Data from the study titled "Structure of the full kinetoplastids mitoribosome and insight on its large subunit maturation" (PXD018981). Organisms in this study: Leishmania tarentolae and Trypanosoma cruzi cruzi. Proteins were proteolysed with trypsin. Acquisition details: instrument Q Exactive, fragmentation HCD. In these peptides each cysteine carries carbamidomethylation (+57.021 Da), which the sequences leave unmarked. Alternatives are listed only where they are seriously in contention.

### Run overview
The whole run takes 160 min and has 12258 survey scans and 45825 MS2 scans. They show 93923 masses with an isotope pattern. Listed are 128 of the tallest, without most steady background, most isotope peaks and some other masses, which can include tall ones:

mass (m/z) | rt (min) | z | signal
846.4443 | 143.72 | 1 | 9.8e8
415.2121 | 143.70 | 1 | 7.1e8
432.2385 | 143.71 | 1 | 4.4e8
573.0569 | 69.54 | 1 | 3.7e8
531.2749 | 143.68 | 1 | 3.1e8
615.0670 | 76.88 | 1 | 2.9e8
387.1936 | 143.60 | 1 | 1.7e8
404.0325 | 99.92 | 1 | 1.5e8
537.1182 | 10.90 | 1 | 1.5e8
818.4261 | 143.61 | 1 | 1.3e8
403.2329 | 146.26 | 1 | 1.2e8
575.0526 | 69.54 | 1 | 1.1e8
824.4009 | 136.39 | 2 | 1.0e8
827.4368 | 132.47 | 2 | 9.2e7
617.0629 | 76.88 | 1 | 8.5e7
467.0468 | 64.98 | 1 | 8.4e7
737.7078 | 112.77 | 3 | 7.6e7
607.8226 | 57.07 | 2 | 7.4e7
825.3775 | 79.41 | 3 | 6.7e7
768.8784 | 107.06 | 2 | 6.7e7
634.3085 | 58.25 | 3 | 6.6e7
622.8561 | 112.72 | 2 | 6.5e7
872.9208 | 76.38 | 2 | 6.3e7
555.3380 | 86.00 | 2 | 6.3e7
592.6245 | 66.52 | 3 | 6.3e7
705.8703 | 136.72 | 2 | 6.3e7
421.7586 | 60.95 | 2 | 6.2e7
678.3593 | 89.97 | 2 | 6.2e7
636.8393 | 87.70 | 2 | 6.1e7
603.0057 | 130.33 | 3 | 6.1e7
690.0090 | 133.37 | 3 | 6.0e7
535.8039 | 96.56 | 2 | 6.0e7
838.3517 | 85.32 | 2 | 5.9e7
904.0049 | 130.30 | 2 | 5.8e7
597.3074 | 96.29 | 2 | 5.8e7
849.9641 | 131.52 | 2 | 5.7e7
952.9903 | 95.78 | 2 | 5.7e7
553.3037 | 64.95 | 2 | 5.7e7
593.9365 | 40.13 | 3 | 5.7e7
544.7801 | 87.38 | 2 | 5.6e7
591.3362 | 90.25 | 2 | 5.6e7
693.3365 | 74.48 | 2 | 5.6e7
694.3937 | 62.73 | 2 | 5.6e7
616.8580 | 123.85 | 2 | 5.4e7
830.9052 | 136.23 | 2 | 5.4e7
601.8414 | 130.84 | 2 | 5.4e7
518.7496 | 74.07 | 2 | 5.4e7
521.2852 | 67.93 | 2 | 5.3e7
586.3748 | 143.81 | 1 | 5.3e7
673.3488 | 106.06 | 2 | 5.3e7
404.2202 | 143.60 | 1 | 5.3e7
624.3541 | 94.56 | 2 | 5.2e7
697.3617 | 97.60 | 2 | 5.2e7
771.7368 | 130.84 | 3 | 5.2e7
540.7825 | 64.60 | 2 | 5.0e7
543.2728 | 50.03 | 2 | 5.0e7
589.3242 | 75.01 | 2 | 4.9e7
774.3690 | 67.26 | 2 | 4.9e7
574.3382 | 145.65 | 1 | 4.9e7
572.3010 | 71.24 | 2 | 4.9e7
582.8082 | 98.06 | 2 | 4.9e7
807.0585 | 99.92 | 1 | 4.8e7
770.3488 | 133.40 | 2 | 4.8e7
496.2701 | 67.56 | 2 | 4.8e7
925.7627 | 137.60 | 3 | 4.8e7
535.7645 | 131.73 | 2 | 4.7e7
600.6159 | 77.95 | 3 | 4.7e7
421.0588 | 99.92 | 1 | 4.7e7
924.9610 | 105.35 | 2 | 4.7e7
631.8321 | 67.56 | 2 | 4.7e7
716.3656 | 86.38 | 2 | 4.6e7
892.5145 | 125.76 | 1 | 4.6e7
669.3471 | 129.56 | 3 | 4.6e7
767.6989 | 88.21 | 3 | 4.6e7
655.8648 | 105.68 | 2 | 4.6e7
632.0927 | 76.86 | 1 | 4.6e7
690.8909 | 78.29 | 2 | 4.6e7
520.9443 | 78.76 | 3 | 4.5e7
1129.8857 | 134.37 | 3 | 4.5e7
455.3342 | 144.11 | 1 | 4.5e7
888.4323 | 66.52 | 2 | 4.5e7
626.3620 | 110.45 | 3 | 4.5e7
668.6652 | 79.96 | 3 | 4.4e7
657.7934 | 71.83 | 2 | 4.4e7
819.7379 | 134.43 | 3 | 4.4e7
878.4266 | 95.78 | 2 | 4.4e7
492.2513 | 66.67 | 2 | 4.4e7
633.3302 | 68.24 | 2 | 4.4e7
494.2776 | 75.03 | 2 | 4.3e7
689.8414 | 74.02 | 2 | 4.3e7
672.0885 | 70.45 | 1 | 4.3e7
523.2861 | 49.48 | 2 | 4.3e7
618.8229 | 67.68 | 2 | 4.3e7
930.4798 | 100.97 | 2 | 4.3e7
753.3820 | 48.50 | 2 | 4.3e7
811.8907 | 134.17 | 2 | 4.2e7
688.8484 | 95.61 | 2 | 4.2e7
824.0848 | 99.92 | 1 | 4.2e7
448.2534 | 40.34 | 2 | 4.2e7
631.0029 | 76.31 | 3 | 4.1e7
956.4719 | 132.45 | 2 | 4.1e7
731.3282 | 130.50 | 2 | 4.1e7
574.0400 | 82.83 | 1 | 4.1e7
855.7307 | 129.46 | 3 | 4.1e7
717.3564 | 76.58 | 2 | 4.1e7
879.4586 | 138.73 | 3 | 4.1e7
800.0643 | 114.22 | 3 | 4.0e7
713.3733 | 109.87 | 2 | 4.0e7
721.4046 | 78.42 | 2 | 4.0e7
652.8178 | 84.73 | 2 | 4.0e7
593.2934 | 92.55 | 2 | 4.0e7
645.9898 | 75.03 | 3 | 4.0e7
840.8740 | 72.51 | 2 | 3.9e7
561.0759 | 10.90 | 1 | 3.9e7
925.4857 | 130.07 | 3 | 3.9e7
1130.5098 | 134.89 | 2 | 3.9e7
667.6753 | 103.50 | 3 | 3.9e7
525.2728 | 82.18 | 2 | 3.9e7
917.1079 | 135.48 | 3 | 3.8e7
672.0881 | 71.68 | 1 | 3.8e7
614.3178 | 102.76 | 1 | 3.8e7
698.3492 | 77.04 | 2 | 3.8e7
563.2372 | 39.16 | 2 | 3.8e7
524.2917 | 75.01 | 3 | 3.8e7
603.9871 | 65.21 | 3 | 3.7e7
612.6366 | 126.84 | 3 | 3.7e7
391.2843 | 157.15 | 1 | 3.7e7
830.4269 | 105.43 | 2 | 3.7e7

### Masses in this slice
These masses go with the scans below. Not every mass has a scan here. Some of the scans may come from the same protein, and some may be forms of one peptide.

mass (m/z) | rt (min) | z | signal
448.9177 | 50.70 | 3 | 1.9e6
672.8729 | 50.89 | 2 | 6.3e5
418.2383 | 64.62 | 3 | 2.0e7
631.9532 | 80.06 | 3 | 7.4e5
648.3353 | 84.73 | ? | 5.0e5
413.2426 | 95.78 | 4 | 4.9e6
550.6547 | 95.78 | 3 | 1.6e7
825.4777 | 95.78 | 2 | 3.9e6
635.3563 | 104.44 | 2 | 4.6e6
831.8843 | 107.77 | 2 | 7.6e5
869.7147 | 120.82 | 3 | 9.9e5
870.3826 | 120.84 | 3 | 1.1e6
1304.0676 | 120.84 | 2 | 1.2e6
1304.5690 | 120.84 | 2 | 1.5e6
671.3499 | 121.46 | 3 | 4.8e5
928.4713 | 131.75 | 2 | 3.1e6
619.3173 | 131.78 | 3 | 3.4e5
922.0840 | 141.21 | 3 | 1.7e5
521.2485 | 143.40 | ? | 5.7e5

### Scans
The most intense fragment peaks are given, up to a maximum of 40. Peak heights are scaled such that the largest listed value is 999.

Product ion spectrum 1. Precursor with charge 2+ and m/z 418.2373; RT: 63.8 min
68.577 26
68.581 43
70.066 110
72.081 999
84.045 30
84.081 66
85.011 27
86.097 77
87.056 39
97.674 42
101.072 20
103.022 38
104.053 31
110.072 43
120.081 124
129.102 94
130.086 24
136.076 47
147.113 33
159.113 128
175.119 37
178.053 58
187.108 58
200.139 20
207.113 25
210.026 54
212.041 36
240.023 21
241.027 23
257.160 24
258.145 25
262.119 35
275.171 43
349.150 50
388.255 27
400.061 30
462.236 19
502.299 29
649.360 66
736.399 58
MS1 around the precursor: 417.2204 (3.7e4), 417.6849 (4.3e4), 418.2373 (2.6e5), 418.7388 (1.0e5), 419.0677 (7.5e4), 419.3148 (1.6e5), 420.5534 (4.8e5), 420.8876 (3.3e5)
Interpreted peaks: immonium V = 72.08; immonium Q-NH3 = 84.05; immonium K-NH3 = 84.08; immonium L/I = 86.10; immonium N = 87.06; immonium Q = 101.07; immonium F = 120.08; y1-H2O = 129.10; y1-NH3 = 130.09; y1 = 147.11; a2 = 159.11; b2 = 187.11; y2-H2O = 257.16; y2-NH3 = 258.15; internal FN = 262.12; y2 = 275.17; internal SFN = 349.15; y3 = 388.26; internal SFNL = 462.24; y4 = 502.30; y6 = 736.40
Rank 1: VSFNLQK
Match confidence: 99%

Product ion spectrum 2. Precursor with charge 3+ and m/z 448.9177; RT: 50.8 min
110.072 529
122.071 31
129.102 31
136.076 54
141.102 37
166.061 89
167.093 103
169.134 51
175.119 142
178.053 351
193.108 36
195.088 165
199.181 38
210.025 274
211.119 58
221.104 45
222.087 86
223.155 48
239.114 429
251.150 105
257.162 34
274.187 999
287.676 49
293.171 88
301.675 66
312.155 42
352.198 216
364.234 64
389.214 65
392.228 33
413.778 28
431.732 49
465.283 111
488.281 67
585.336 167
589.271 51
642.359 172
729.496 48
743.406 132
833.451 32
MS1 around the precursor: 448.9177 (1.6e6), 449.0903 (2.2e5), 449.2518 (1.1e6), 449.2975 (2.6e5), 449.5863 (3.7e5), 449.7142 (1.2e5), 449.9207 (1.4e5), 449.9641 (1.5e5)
Interpreted peaks: immonium H = 110.07; y1 = 175.12; a2 = 211.12; b2-H2O = 221.10; internal HI-CO = 223.16; b2 = 239.11; internal HI = 251.15; y2-NH3 = 257.16; y2 = 274.19; y5(2+) = 293.17; b5(2+) = 301.68; internal PVD = 312.16; b3 = 352.20; internal HII = 364.23; y3 = 389.21; y8-H2O(2+) = 431.73; b4 = 465.28; y4 = 488.28; y5 = 585.34; y6 = 642.36; y7 = 743.41
Rank 1: THIIHTGPVDVR
Match confidence: 99%

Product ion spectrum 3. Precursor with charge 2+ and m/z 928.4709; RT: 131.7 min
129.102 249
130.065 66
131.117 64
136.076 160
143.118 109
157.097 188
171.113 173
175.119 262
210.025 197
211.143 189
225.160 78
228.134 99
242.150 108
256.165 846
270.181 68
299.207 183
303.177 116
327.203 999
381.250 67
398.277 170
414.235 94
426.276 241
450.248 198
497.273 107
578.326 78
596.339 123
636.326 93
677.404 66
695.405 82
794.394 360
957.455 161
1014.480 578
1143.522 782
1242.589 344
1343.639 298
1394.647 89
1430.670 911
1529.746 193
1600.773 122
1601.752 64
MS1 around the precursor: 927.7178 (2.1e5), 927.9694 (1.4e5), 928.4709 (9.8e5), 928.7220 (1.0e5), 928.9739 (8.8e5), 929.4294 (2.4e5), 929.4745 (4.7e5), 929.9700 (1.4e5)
Interpreted peaks: a2 = 129.10; immonium Y = 136.08; internal VA-CO = 143.12; b2 = 157.10; internal VA = 171.11; y1 = 175.12; b3 = 256.17; internal VVA = 270.18; a4 = 299.21; y2 = 303.18; b4 = 327.20; a5 = 398.28; b5 = 426.28; y3 = 450.25; b7-H2O = 596.34; y4 = 636.33; b8-H2O = 695.41; y6 = 794.39; y7 = 957.46; y8 = 1014.48; y9 = 1143.52; y10 = 1242.59; y11 = 1343.64; y12 = 1430.67; y13 = 1529.75; y14 = 1600.77
Rank 1: GVVAVSTVEGYGTWFQR
Match confidence: 99%

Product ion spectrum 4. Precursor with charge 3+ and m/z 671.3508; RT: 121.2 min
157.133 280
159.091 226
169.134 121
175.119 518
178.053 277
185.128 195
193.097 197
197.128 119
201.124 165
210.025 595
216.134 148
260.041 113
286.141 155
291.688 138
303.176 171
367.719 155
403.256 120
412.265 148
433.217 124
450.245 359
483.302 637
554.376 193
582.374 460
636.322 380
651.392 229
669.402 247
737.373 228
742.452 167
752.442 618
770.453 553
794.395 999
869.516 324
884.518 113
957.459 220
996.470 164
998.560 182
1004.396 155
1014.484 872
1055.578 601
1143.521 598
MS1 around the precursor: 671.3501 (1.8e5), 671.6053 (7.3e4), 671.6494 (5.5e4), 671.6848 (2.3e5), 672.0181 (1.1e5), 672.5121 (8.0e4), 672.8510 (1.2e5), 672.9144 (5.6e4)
Compared with scan 3, the neutral mass is about 156.10 Da heavier. The peaks in common include scan 3's y1, y2, y3, y4, y6, y7, y8 and y9. Shifted by that mass: scan 3's b3 to 412.27 (b4 here), b4 to 483.30 (b5 here), b5 to 582.37 (b6 here).
Interpreted peaks: immonium W = 159.09; y1 = 175.12; internal TV = 201.12; internal VEG = 286.14; b6(2+) = 291.69; y2 = 303.18; b4 = 412.27; y3-NH3 = 433.22; y3 = 450.25; b5 = 483.30; a6 = 554.38; b6 = 582.37; y4 = 636.32; b7-H2O = 651.39; b7 = 669.40; y5 = 737.37; a8 = 742.45; b8-H2O = 752.44; b8 = 770.45; y6 = 794.40; b9 = 869.52; y7 = 957.46; y8-H2O = 996.47; b10 = 998.56; y8 = 1014.48; b11 = 1055.58; y9 = 1143.52
Rank 1: RGVVAVSTVEGYGTWFQR
Match confidence: 99%

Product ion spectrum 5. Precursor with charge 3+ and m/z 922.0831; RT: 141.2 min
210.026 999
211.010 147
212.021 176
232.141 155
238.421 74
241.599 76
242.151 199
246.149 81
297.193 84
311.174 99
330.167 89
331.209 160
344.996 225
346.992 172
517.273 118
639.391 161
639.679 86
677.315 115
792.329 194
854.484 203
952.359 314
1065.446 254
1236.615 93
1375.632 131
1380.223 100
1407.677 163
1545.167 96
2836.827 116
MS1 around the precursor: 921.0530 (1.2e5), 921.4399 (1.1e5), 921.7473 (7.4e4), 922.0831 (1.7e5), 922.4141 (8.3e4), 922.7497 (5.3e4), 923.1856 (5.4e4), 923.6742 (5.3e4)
Interpreted peaks: y2 = 232.14; internal IGA = 242.15; y3 = 331.21; y5 = 517.27; b6 = 639.39; y7 = 792.33; b8 = 854.48; y8 = 952.36; y9 = 1065.45; b13 = 1407.68
Rank 1: RIGALQSQMGSYDYQLCDCADVGR picked at isotope +1
Match confidence: 90%

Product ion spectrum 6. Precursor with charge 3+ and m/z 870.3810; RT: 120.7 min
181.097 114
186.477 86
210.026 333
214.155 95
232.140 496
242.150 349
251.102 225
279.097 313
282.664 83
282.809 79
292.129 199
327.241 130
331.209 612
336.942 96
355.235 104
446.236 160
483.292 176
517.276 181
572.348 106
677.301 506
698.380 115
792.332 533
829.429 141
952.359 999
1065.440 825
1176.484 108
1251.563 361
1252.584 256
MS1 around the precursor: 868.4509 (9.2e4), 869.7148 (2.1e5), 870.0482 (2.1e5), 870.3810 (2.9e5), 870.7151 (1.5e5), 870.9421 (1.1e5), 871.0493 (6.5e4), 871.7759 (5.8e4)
Interpreted peaks: a3 = 214.16; y2 = 232.14; b3 = 242.15; internal SY = 251.10; internal YD = 279.10; internal YQ = 292.13; a4 = 327.24; y3 = 331.21; b4 = 355.24; y4 = 446.24; b5 = 483.29; y5 = 517.28; y6 = 677.30; b7 = 698.38; y7 = 792.33; b8 = 829.43; y8 = 952.36; y9 = 1065.44; y10-NH3 = 1176.48; b12 = 1251.56
Rank 1: IGALQSQMGSYDYQLCDCADVGR picked at isotope +2
Match confidence: 98%

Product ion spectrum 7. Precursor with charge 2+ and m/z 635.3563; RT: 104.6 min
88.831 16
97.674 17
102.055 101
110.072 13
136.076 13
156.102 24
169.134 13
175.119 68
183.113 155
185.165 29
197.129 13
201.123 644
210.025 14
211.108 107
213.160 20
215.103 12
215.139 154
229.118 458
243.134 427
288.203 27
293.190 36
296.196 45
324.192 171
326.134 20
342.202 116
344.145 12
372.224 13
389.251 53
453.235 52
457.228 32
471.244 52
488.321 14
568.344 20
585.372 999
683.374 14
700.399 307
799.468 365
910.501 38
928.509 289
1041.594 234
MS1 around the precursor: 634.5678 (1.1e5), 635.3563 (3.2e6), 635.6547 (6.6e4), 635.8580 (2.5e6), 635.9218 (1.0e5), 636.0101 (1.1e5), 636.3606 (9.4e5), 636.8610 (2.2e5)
Interpreted peaks: a1 = 102.06; internal PV-CO = 169.13; y1 = 175.12; internal VL-CO = 185.17; internal PV = 197.13; a2 = 201.12; b2-H2O = 211.11; internal VL = 213.16; internal VD = 215.10; internal TL = 215.14; b2 = 229.12; internal LE = 243.13; y2 = 288.20; y5(2+) = 293.19; b3-H2O = 324.19; internal EVD-H2O = 326.13; b3 = 342.20; internal EVD = 344.15; y3-NH3 = 372.22; y3 = 389.25; b4-H2O = 453.24; internal LEVD = 457.23; b4 = 471.24; y4 = 488.32; y5-NH3 = 568.34; y5 = 585.37; y6-NH3 = 683.37; y6 = 700.40; y7 = 799.47; y8-H2O = 910.50; y8 = 928.51; y9 = 1041.59
Rank 1: EVLEVDPVTLR
Match confidence: 99%

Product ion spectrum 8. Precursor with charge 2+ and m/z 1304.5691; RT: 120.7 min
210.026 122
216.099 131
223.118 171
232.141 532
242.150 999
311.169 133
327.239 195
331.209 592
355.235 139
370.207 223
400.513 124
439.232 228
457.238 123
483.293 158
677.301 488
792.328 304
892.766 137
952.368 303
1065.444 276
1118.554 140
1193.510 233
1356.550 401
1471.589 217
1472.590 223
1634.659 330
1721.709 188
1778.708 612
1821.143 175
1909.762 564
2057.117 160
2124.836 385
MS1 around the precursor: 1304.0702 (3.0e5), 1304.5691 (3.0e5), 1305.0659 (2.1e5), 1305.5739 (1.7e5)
Interpreted peaks: internal QS = 216.10; y2 = 232.14; b3 = 242.15; a4 = 327.24; y3 = 331.21; b4 = 355.24; internal GALQ = 370.21; internal LQSQ = 457.24; b5 = 483.29; y6 = 677.30; y7 = 792.33; y8 = 952.37; y9 = 1065.44; y10 = 1193.51; y11 = 1356.55; y12 = 1471.59; y12 M+1 = 1472.59; y13 = 1634.66; y14 = 1721.71; y15 = 1778.71; y16 = 1909.76; y18 = 2124.84
Rank 1: IGALQSQMGSYDYQLCDCADVGR picked at isotope +1
Match confidence: 99%

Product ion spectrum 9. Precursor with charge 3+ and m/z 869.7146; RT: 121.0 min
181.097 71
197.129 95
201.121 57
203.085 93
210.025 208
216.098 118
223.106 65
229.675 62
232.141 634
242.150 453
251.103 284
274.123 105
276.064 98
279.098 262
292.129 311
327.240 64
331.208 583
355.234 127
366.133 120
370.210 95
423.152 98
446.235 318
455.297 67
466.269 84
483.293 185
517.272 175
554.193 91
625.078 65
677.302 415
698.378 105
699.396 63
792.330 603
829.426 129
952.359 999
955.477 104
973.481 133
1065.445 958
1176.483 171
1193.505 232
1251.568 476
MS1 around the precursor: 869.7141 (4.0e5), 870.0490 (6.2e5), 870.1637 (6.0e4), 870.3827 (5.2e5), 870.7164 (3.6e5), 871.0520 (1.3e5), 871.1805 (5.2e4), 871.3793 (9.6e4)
Interpreted peaks: internal QS = 216.10; internal SY-CO = 223.11; y2 = 232.14; b3 = 242.15; internal SY = 251.10; internal LC = 274.12; internal CD = 276.06; internal YD = 279.10; internal YQ = 292.13; a4 = 327.24; y3 = 331.21; b4 = 355.23; internal SYD = 366.13; internal GALQ = 370.21; internal GSYD = 423.15; y4 = 446.24; a5 = 455.30; b5-NH3 = 466.27; b5 = 483.29; y5 = 517.27; y6 = 677.30; b7 = 698.38; y7 = 792.33; b8 = 829.43; y8 = 952.36; b10 = 973.48; y9 = 1065.45; y10-NH3 = 1176.48; y10 = 1193.51; b12 = 1251.57
Rank 1: IGALQSQMGSYDYQLCDCADVGR
Match confidence: 99%

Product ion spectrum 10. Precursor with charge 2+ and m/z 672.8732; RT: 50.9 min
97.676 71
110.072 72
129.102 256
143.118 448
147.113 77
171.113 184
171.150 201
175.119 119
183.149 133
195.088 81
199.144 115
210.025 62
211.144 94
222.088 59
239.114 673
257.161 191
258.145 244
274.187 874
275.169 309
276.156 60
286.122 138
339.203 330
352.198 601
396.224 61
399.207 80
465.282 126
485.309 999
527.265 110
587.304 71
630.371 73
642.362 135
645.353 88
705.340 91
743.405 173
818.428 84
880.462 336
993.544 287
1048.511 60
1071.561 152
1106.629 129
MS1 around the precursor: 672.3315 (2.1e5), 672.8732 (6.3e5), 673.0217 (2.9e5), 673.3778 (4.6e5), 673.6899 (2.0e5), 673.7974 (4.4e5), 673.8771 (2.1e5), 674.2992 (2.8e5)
Same neutral mass as scan 2, at another charge and at about the same time. Shared peaks include that scan's b2, b3, b4, y1, y2, y6 and y7.
Interpreted peaks: immonium H = 110.07; y1 = 175.12; b2 = 239.11; y2-NH3 = 257.16; y2 = 274.19; b3 = 352.20; b4 = 465.28; y6 = 642.36; y7 = 743.41; y8 = 880.46; y9 = 993.54; b10 = 1071.56; y10 = 1106.63
Rank 1: THIIHTGPVDVR
Match confidence: 99%

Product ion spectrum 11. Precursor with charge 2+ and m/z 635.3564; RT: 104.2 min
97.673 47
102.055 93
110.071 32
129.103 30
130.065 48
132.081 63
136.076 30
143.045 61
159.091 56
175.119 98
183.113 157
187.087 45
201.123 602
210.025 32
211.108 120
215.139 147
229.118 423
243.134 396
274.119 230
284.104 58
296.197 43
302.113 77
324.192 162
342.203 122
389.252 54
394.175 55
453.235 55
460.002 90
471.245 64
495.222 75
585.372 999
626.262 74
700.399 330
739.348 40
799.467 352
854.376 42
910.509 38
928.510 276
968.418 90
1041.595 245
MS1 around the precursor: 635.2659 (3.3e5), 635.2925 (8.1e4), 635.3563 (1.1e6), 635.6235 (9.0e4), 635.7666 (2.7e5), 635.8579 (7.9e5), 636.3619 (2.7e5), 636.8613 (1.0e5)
Same precursor as scan 7 and at about the same time. The peaks in common include that scan's b4, y1, y3, y5, y6, y7, y8 and y9.
Interpreted peaks: a1 = 102.06; y1 = 175.12; a2 = 201.12; b2-H2O = 211.11; internal TL = 215.14; b2 = 229.12; internal LE = 243.13; b3-H2O = 324.19; b3 = 342.20; y3 = 389.25; b4-H2O = 453.24; b4 = 471.25; y5 = 585.37; y6 = 700.40; y7 = 799.47; y8 = 928.51; y9 = 1041.60
Rank 1: EVLEVDPVTLR
Match confidence: 99%
Likely also present: DWNDLMTCSK (2+), giving b2 = 302.11; y3 = 394.18; y4 = 495.22; y5 = 626.26; y6 = 739.35; y7 = 854.38; y8 = 968.42

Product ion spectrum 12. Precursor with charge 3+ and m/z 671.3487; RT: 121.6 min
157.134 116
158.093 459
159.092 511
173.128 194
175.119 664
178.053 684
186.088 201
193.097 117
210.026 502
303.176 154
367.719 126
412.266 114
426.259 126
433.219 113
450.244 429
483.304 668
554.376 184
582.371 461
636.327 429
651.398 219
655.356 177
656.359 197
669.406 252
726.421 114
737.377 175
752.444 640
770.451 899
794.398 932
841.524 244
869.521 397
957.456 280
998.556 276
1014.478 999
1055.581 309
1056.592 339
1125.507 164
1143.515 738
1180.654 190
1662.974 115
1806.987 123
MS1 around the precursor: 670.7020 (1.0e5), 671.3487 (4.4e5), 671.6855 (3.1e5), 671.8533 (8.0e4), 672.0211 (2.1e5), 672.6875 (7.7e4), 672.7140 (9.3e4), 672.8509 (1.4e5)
Same precursor as scan 4 and at about the same time. Shared peaks include that scan's y2, y3, y4, y5, y6, y7, y8 and y9.
Interpreted peaks: y1-NH3 = 158.09; immonium W = 159.09; y1 = 175.12; y2 = 303.18; b4 = 412.27; b9-H2O(2+) = 426.26; y3-NH3 = 433.22; y3 = 450.24; b5 = 483.30; a6 = 554.38; b6 = 582.37; y4 = 636.33; b7-H2O = 651.40; b7 = 669.41; y5 = 737.38; b8-H2O = 752.44; b8 = 770.45; y6 = 794.40; a9 = 841.52; b9 = 869.52; y7 = 957.46; b10 = 998.56; y8 = 1014.48; b11 = 1055.58; b11 M+1 = 1056.59; y9-H2O = 1125.51; y9 = 1143.52
Rank 1: RGVVAVSTVEGYGTWFQR
Match confidence: 99%

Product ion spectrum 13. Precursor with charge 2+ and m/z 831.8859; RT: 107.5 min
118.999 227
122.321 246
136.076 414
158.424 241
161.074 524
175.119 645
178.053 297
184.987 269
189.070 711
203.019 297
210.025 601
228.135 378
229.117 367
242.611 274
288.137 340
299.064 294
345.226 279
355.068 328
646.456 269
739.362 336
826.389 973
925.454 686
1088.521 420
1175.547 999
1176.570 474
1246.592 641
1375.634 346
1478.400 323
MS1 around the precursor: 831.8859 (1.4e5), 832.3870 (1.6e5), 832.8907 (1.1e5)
Interpreted peaks: immonium Y = 136.08; a2 = 161.07; y1 = 175.12; b2 = 189.07; internal VE = 229.12; b3 = 288.14; y3 = 345.23; y6 = 739.36; y7 = 826.39; y8 = 925.45; y9 = 1088.52; y10 = 1175.55; y11 = 1246.59; y12 = 1375.63
Rank 1: GMVEASYVSCAYGIR
Match confidence: 99%

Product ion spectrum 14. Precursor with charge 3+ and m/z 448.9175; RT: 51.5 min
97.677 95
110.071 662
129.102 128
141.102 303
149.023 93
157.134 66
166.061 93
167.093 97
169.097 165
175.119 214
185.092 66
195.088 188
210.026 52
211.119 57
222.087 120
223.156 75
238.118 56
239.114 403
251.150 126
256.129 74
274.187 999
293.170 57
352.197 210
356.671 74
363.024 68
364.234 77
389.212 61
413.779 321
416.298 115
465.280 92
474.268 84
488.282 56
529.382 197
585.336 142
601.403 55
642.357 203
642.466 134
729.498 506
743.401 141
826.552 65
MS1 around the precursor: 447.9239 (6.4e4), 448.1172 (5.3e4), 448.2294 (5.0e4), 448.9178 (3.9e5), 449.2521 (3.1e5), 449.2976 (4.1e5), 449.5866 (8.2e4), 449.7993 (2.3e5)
Same precursor as scan 2. The peaks in common include that scan's y1, y2, y3, y4, y5, y5(2+), y6 and y7.
Interpreted peaks: immonium H = 110.07; y1 = 175.12; a2 = 211.12; internal HI-CO = 223.16; internal TGP-H2O = 238.12; b2 = 239.11; internal HI = 251.15; internal TGP = 256.13; y2 = 274.19; y5(2+) = 293.17; b3 = 352.20; internal HII = 364.23; y3 = 389.21; b4 = 465.28; y4 = 488.28; y5 = 585.34; y6 = 642.36; y7 = 743.40
Rank 1: THIIHTGPVDVR
Match confidence: 99%

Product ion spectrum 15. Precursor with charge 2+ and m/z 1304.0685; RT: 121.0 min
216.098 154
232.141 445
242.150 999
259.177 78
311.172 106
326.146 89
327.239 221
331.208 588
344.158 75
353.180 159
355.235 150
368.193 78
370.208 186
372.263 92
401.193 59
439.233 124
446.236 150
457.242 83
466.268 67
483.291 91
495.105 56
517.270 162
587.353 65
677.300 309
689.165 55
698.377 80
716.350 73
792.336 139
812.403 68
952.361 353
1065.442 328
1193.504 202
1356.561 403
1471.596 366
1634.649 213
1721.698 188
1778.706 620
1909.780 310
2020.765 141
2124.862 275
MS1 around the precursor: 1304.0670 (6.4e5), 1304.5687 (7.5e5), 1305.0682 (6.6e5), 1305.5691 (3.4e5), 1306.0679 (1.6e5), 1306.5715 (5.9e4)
The same neutral mass as scan 9, at another charge and at about the same time. Shared peaks include that scan's y3, y4, y5, y6, y7, y8, y9 and y10.
Interpreted peaks: internal QS = 216.10; y2 = 232.14; b3 = 242.15; internal QSQ-H2O = 326.15; a4 = 327.24; y3 = 331.21; internal QSQ = 344.16; b4 = 355.24; internal GALQ = 370.21; y4 = 446.24; internal LQSQ = 457.24; b5-NH3 = 466.27; b5 = 483.29; y5 = 517.27; y6 = 677.30; b7 = 698.38; y7 = 792.34; b8-NH3 = 812.40; y8 = 952.36; y9 = 1065.44; y10 = 1193.50; y11 = 1356.56; y12 = 1471.60; y13 = 1634.65; y14 = 1721.70; y15 = 1778.71; y16 = 1909.78; y17-NH3 = 2020.77; y18 = 2124.86
Rank 1: IGALQSQMGSYDYQLCDCADVGR
Match confidence: 99%

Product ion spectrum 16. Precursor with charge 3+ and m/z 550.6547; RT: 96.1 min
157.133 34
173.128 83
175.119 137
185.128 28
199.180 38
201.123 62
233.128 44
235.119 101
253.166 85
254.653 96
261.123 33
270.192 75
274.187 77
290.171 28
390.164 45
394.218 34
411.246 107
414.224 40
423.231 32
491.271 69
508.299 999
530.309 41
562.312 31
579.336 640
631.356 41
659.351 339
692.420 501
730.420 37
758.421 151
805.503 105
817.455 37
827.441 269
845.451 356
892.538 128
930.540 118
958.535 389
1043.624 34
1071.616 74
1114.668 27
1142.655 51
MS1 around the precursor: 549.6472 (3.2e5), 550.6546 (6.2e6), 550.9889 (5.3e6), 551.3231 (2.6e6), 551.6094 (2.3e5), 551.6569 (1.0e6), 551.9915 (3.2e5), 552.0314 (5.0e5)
Interpreted peaks: internal LA-CO = 157.13; internal SL-CO = 173.13; y1 = 175.12; internal LA = 185.13; internal SL = 201.12; internal PY-CO = 233.13; internal PH = 235.12; b2-NH3 = 253.17; y4(2+) = 254.65; internal PY = 261.12; b2 = 270.19; y2 = 274.19; y5(2+) = 290.17; internal PYE = 390.16; y3-NH3 = 394.22; y3 = 411.25; b7-H2O(2+) = 414.22; b7(2+) = 423.23; y4-NH3 = 491.27; y4 = 508.30; b4 = 530.31; y5-NH3 = 562.31; y5 = 579.34; a5 = 631.36; b5 = 659.35; y6 = 692.42; a6 = 730.42; b6 = 758.42; y7 = 805.50; a7 = 817.46; b7-H2O = 827.44; b7 = 845.45; y8 = 892.54; a8 = 930.54; b8 = 958.54; a9 = 1043.62; b9 = 1071.62; a10 = 1114.67; b10 = 1142.66
Rank 1: LRPYEVSLLAPHVR
Match confidence: 99%

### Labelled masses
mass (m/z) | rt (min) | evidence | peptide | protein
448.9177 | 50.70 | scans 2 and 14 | THIIHTGPVDVR | Uncharacterized protein (A0A640KHI2)
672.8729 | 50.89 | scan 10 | THIIHTGPVDVR | Uncharacterized protein (A0A640KHI2)
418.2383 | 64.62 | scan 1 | VSFNLQK | Uncharacterized protein (A0A640KHI2)
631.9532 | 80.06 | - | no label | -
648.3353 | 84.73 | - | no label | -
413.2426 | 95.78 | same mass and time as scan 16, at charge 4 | LRPYEVSLLAPHVR | Uncharacterized protein (A0A640KHI2)
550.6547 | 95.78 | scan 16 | LRPYEVSLLAPHVR | Uncharacterized protein (A0A640KHI2)
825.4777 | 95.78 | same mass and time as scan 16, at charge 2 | LRPYEVSLLAPHVR | Uncharacterized protein (A0A640KHI2)
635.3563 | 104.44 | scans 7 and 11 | EVLEVDPVTLR | Uncharacterized protein (A0A640KHI2)
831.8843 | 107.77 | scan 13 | GMVEASYVSCAYGIR | Uncharacterized protein (A0A640KHI2)
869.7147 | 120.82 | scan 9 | IGALQSQMGSYDYQLCDCADVGR | Uncharacterized protein (A0A640KHI2)
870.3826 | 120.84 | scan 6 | IGALQSQMGSYDYQLCDCADVGR picked at isotope +2 | Uncharacterized protein (A0A640KHI2)
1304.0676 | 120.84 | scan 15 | IGALQSQMGSYDYQLCDCADVGR | Uncharacterized protein (A0A640KHI2)
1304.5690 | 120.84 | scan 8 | IGALQSQMGSYDYQLCDCADVGR picked at isotope +1 | Uncharacterized protein (A0A640KHI2)
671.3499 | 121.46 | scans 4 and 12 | RGVVAVSTVEGYGTWFQR | Uncharacterized protein (A0A640KHI2)
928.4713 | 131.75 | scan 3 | GVVAVSTVEGYGTWFQR | Uncharacterized protein (A0A640KHI2)
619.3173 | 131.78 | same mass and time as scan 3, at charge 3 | GVVAVSTVEGYGTWFQR | Uncharacterized protein (A0A640KHI2)
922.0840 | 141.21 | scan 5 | RIGALQSQMGSYDYQLCDCADVGR picked at isotope +1 | Uncharacterized protein (A0A640KHI2)
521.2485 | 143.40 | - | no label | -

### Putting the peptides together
- Scans 1, 2, 3, 4, 5, 6, 7, 8, 9, 10, 11, 12, 13, 14, 15 and 16: 9 peptides of Uncharacterized protein (LtaPh_1503300, A0A640KHI2). These scans cover residues 253-267, 273-302, 307-324 and 334-371 of its 799 residues.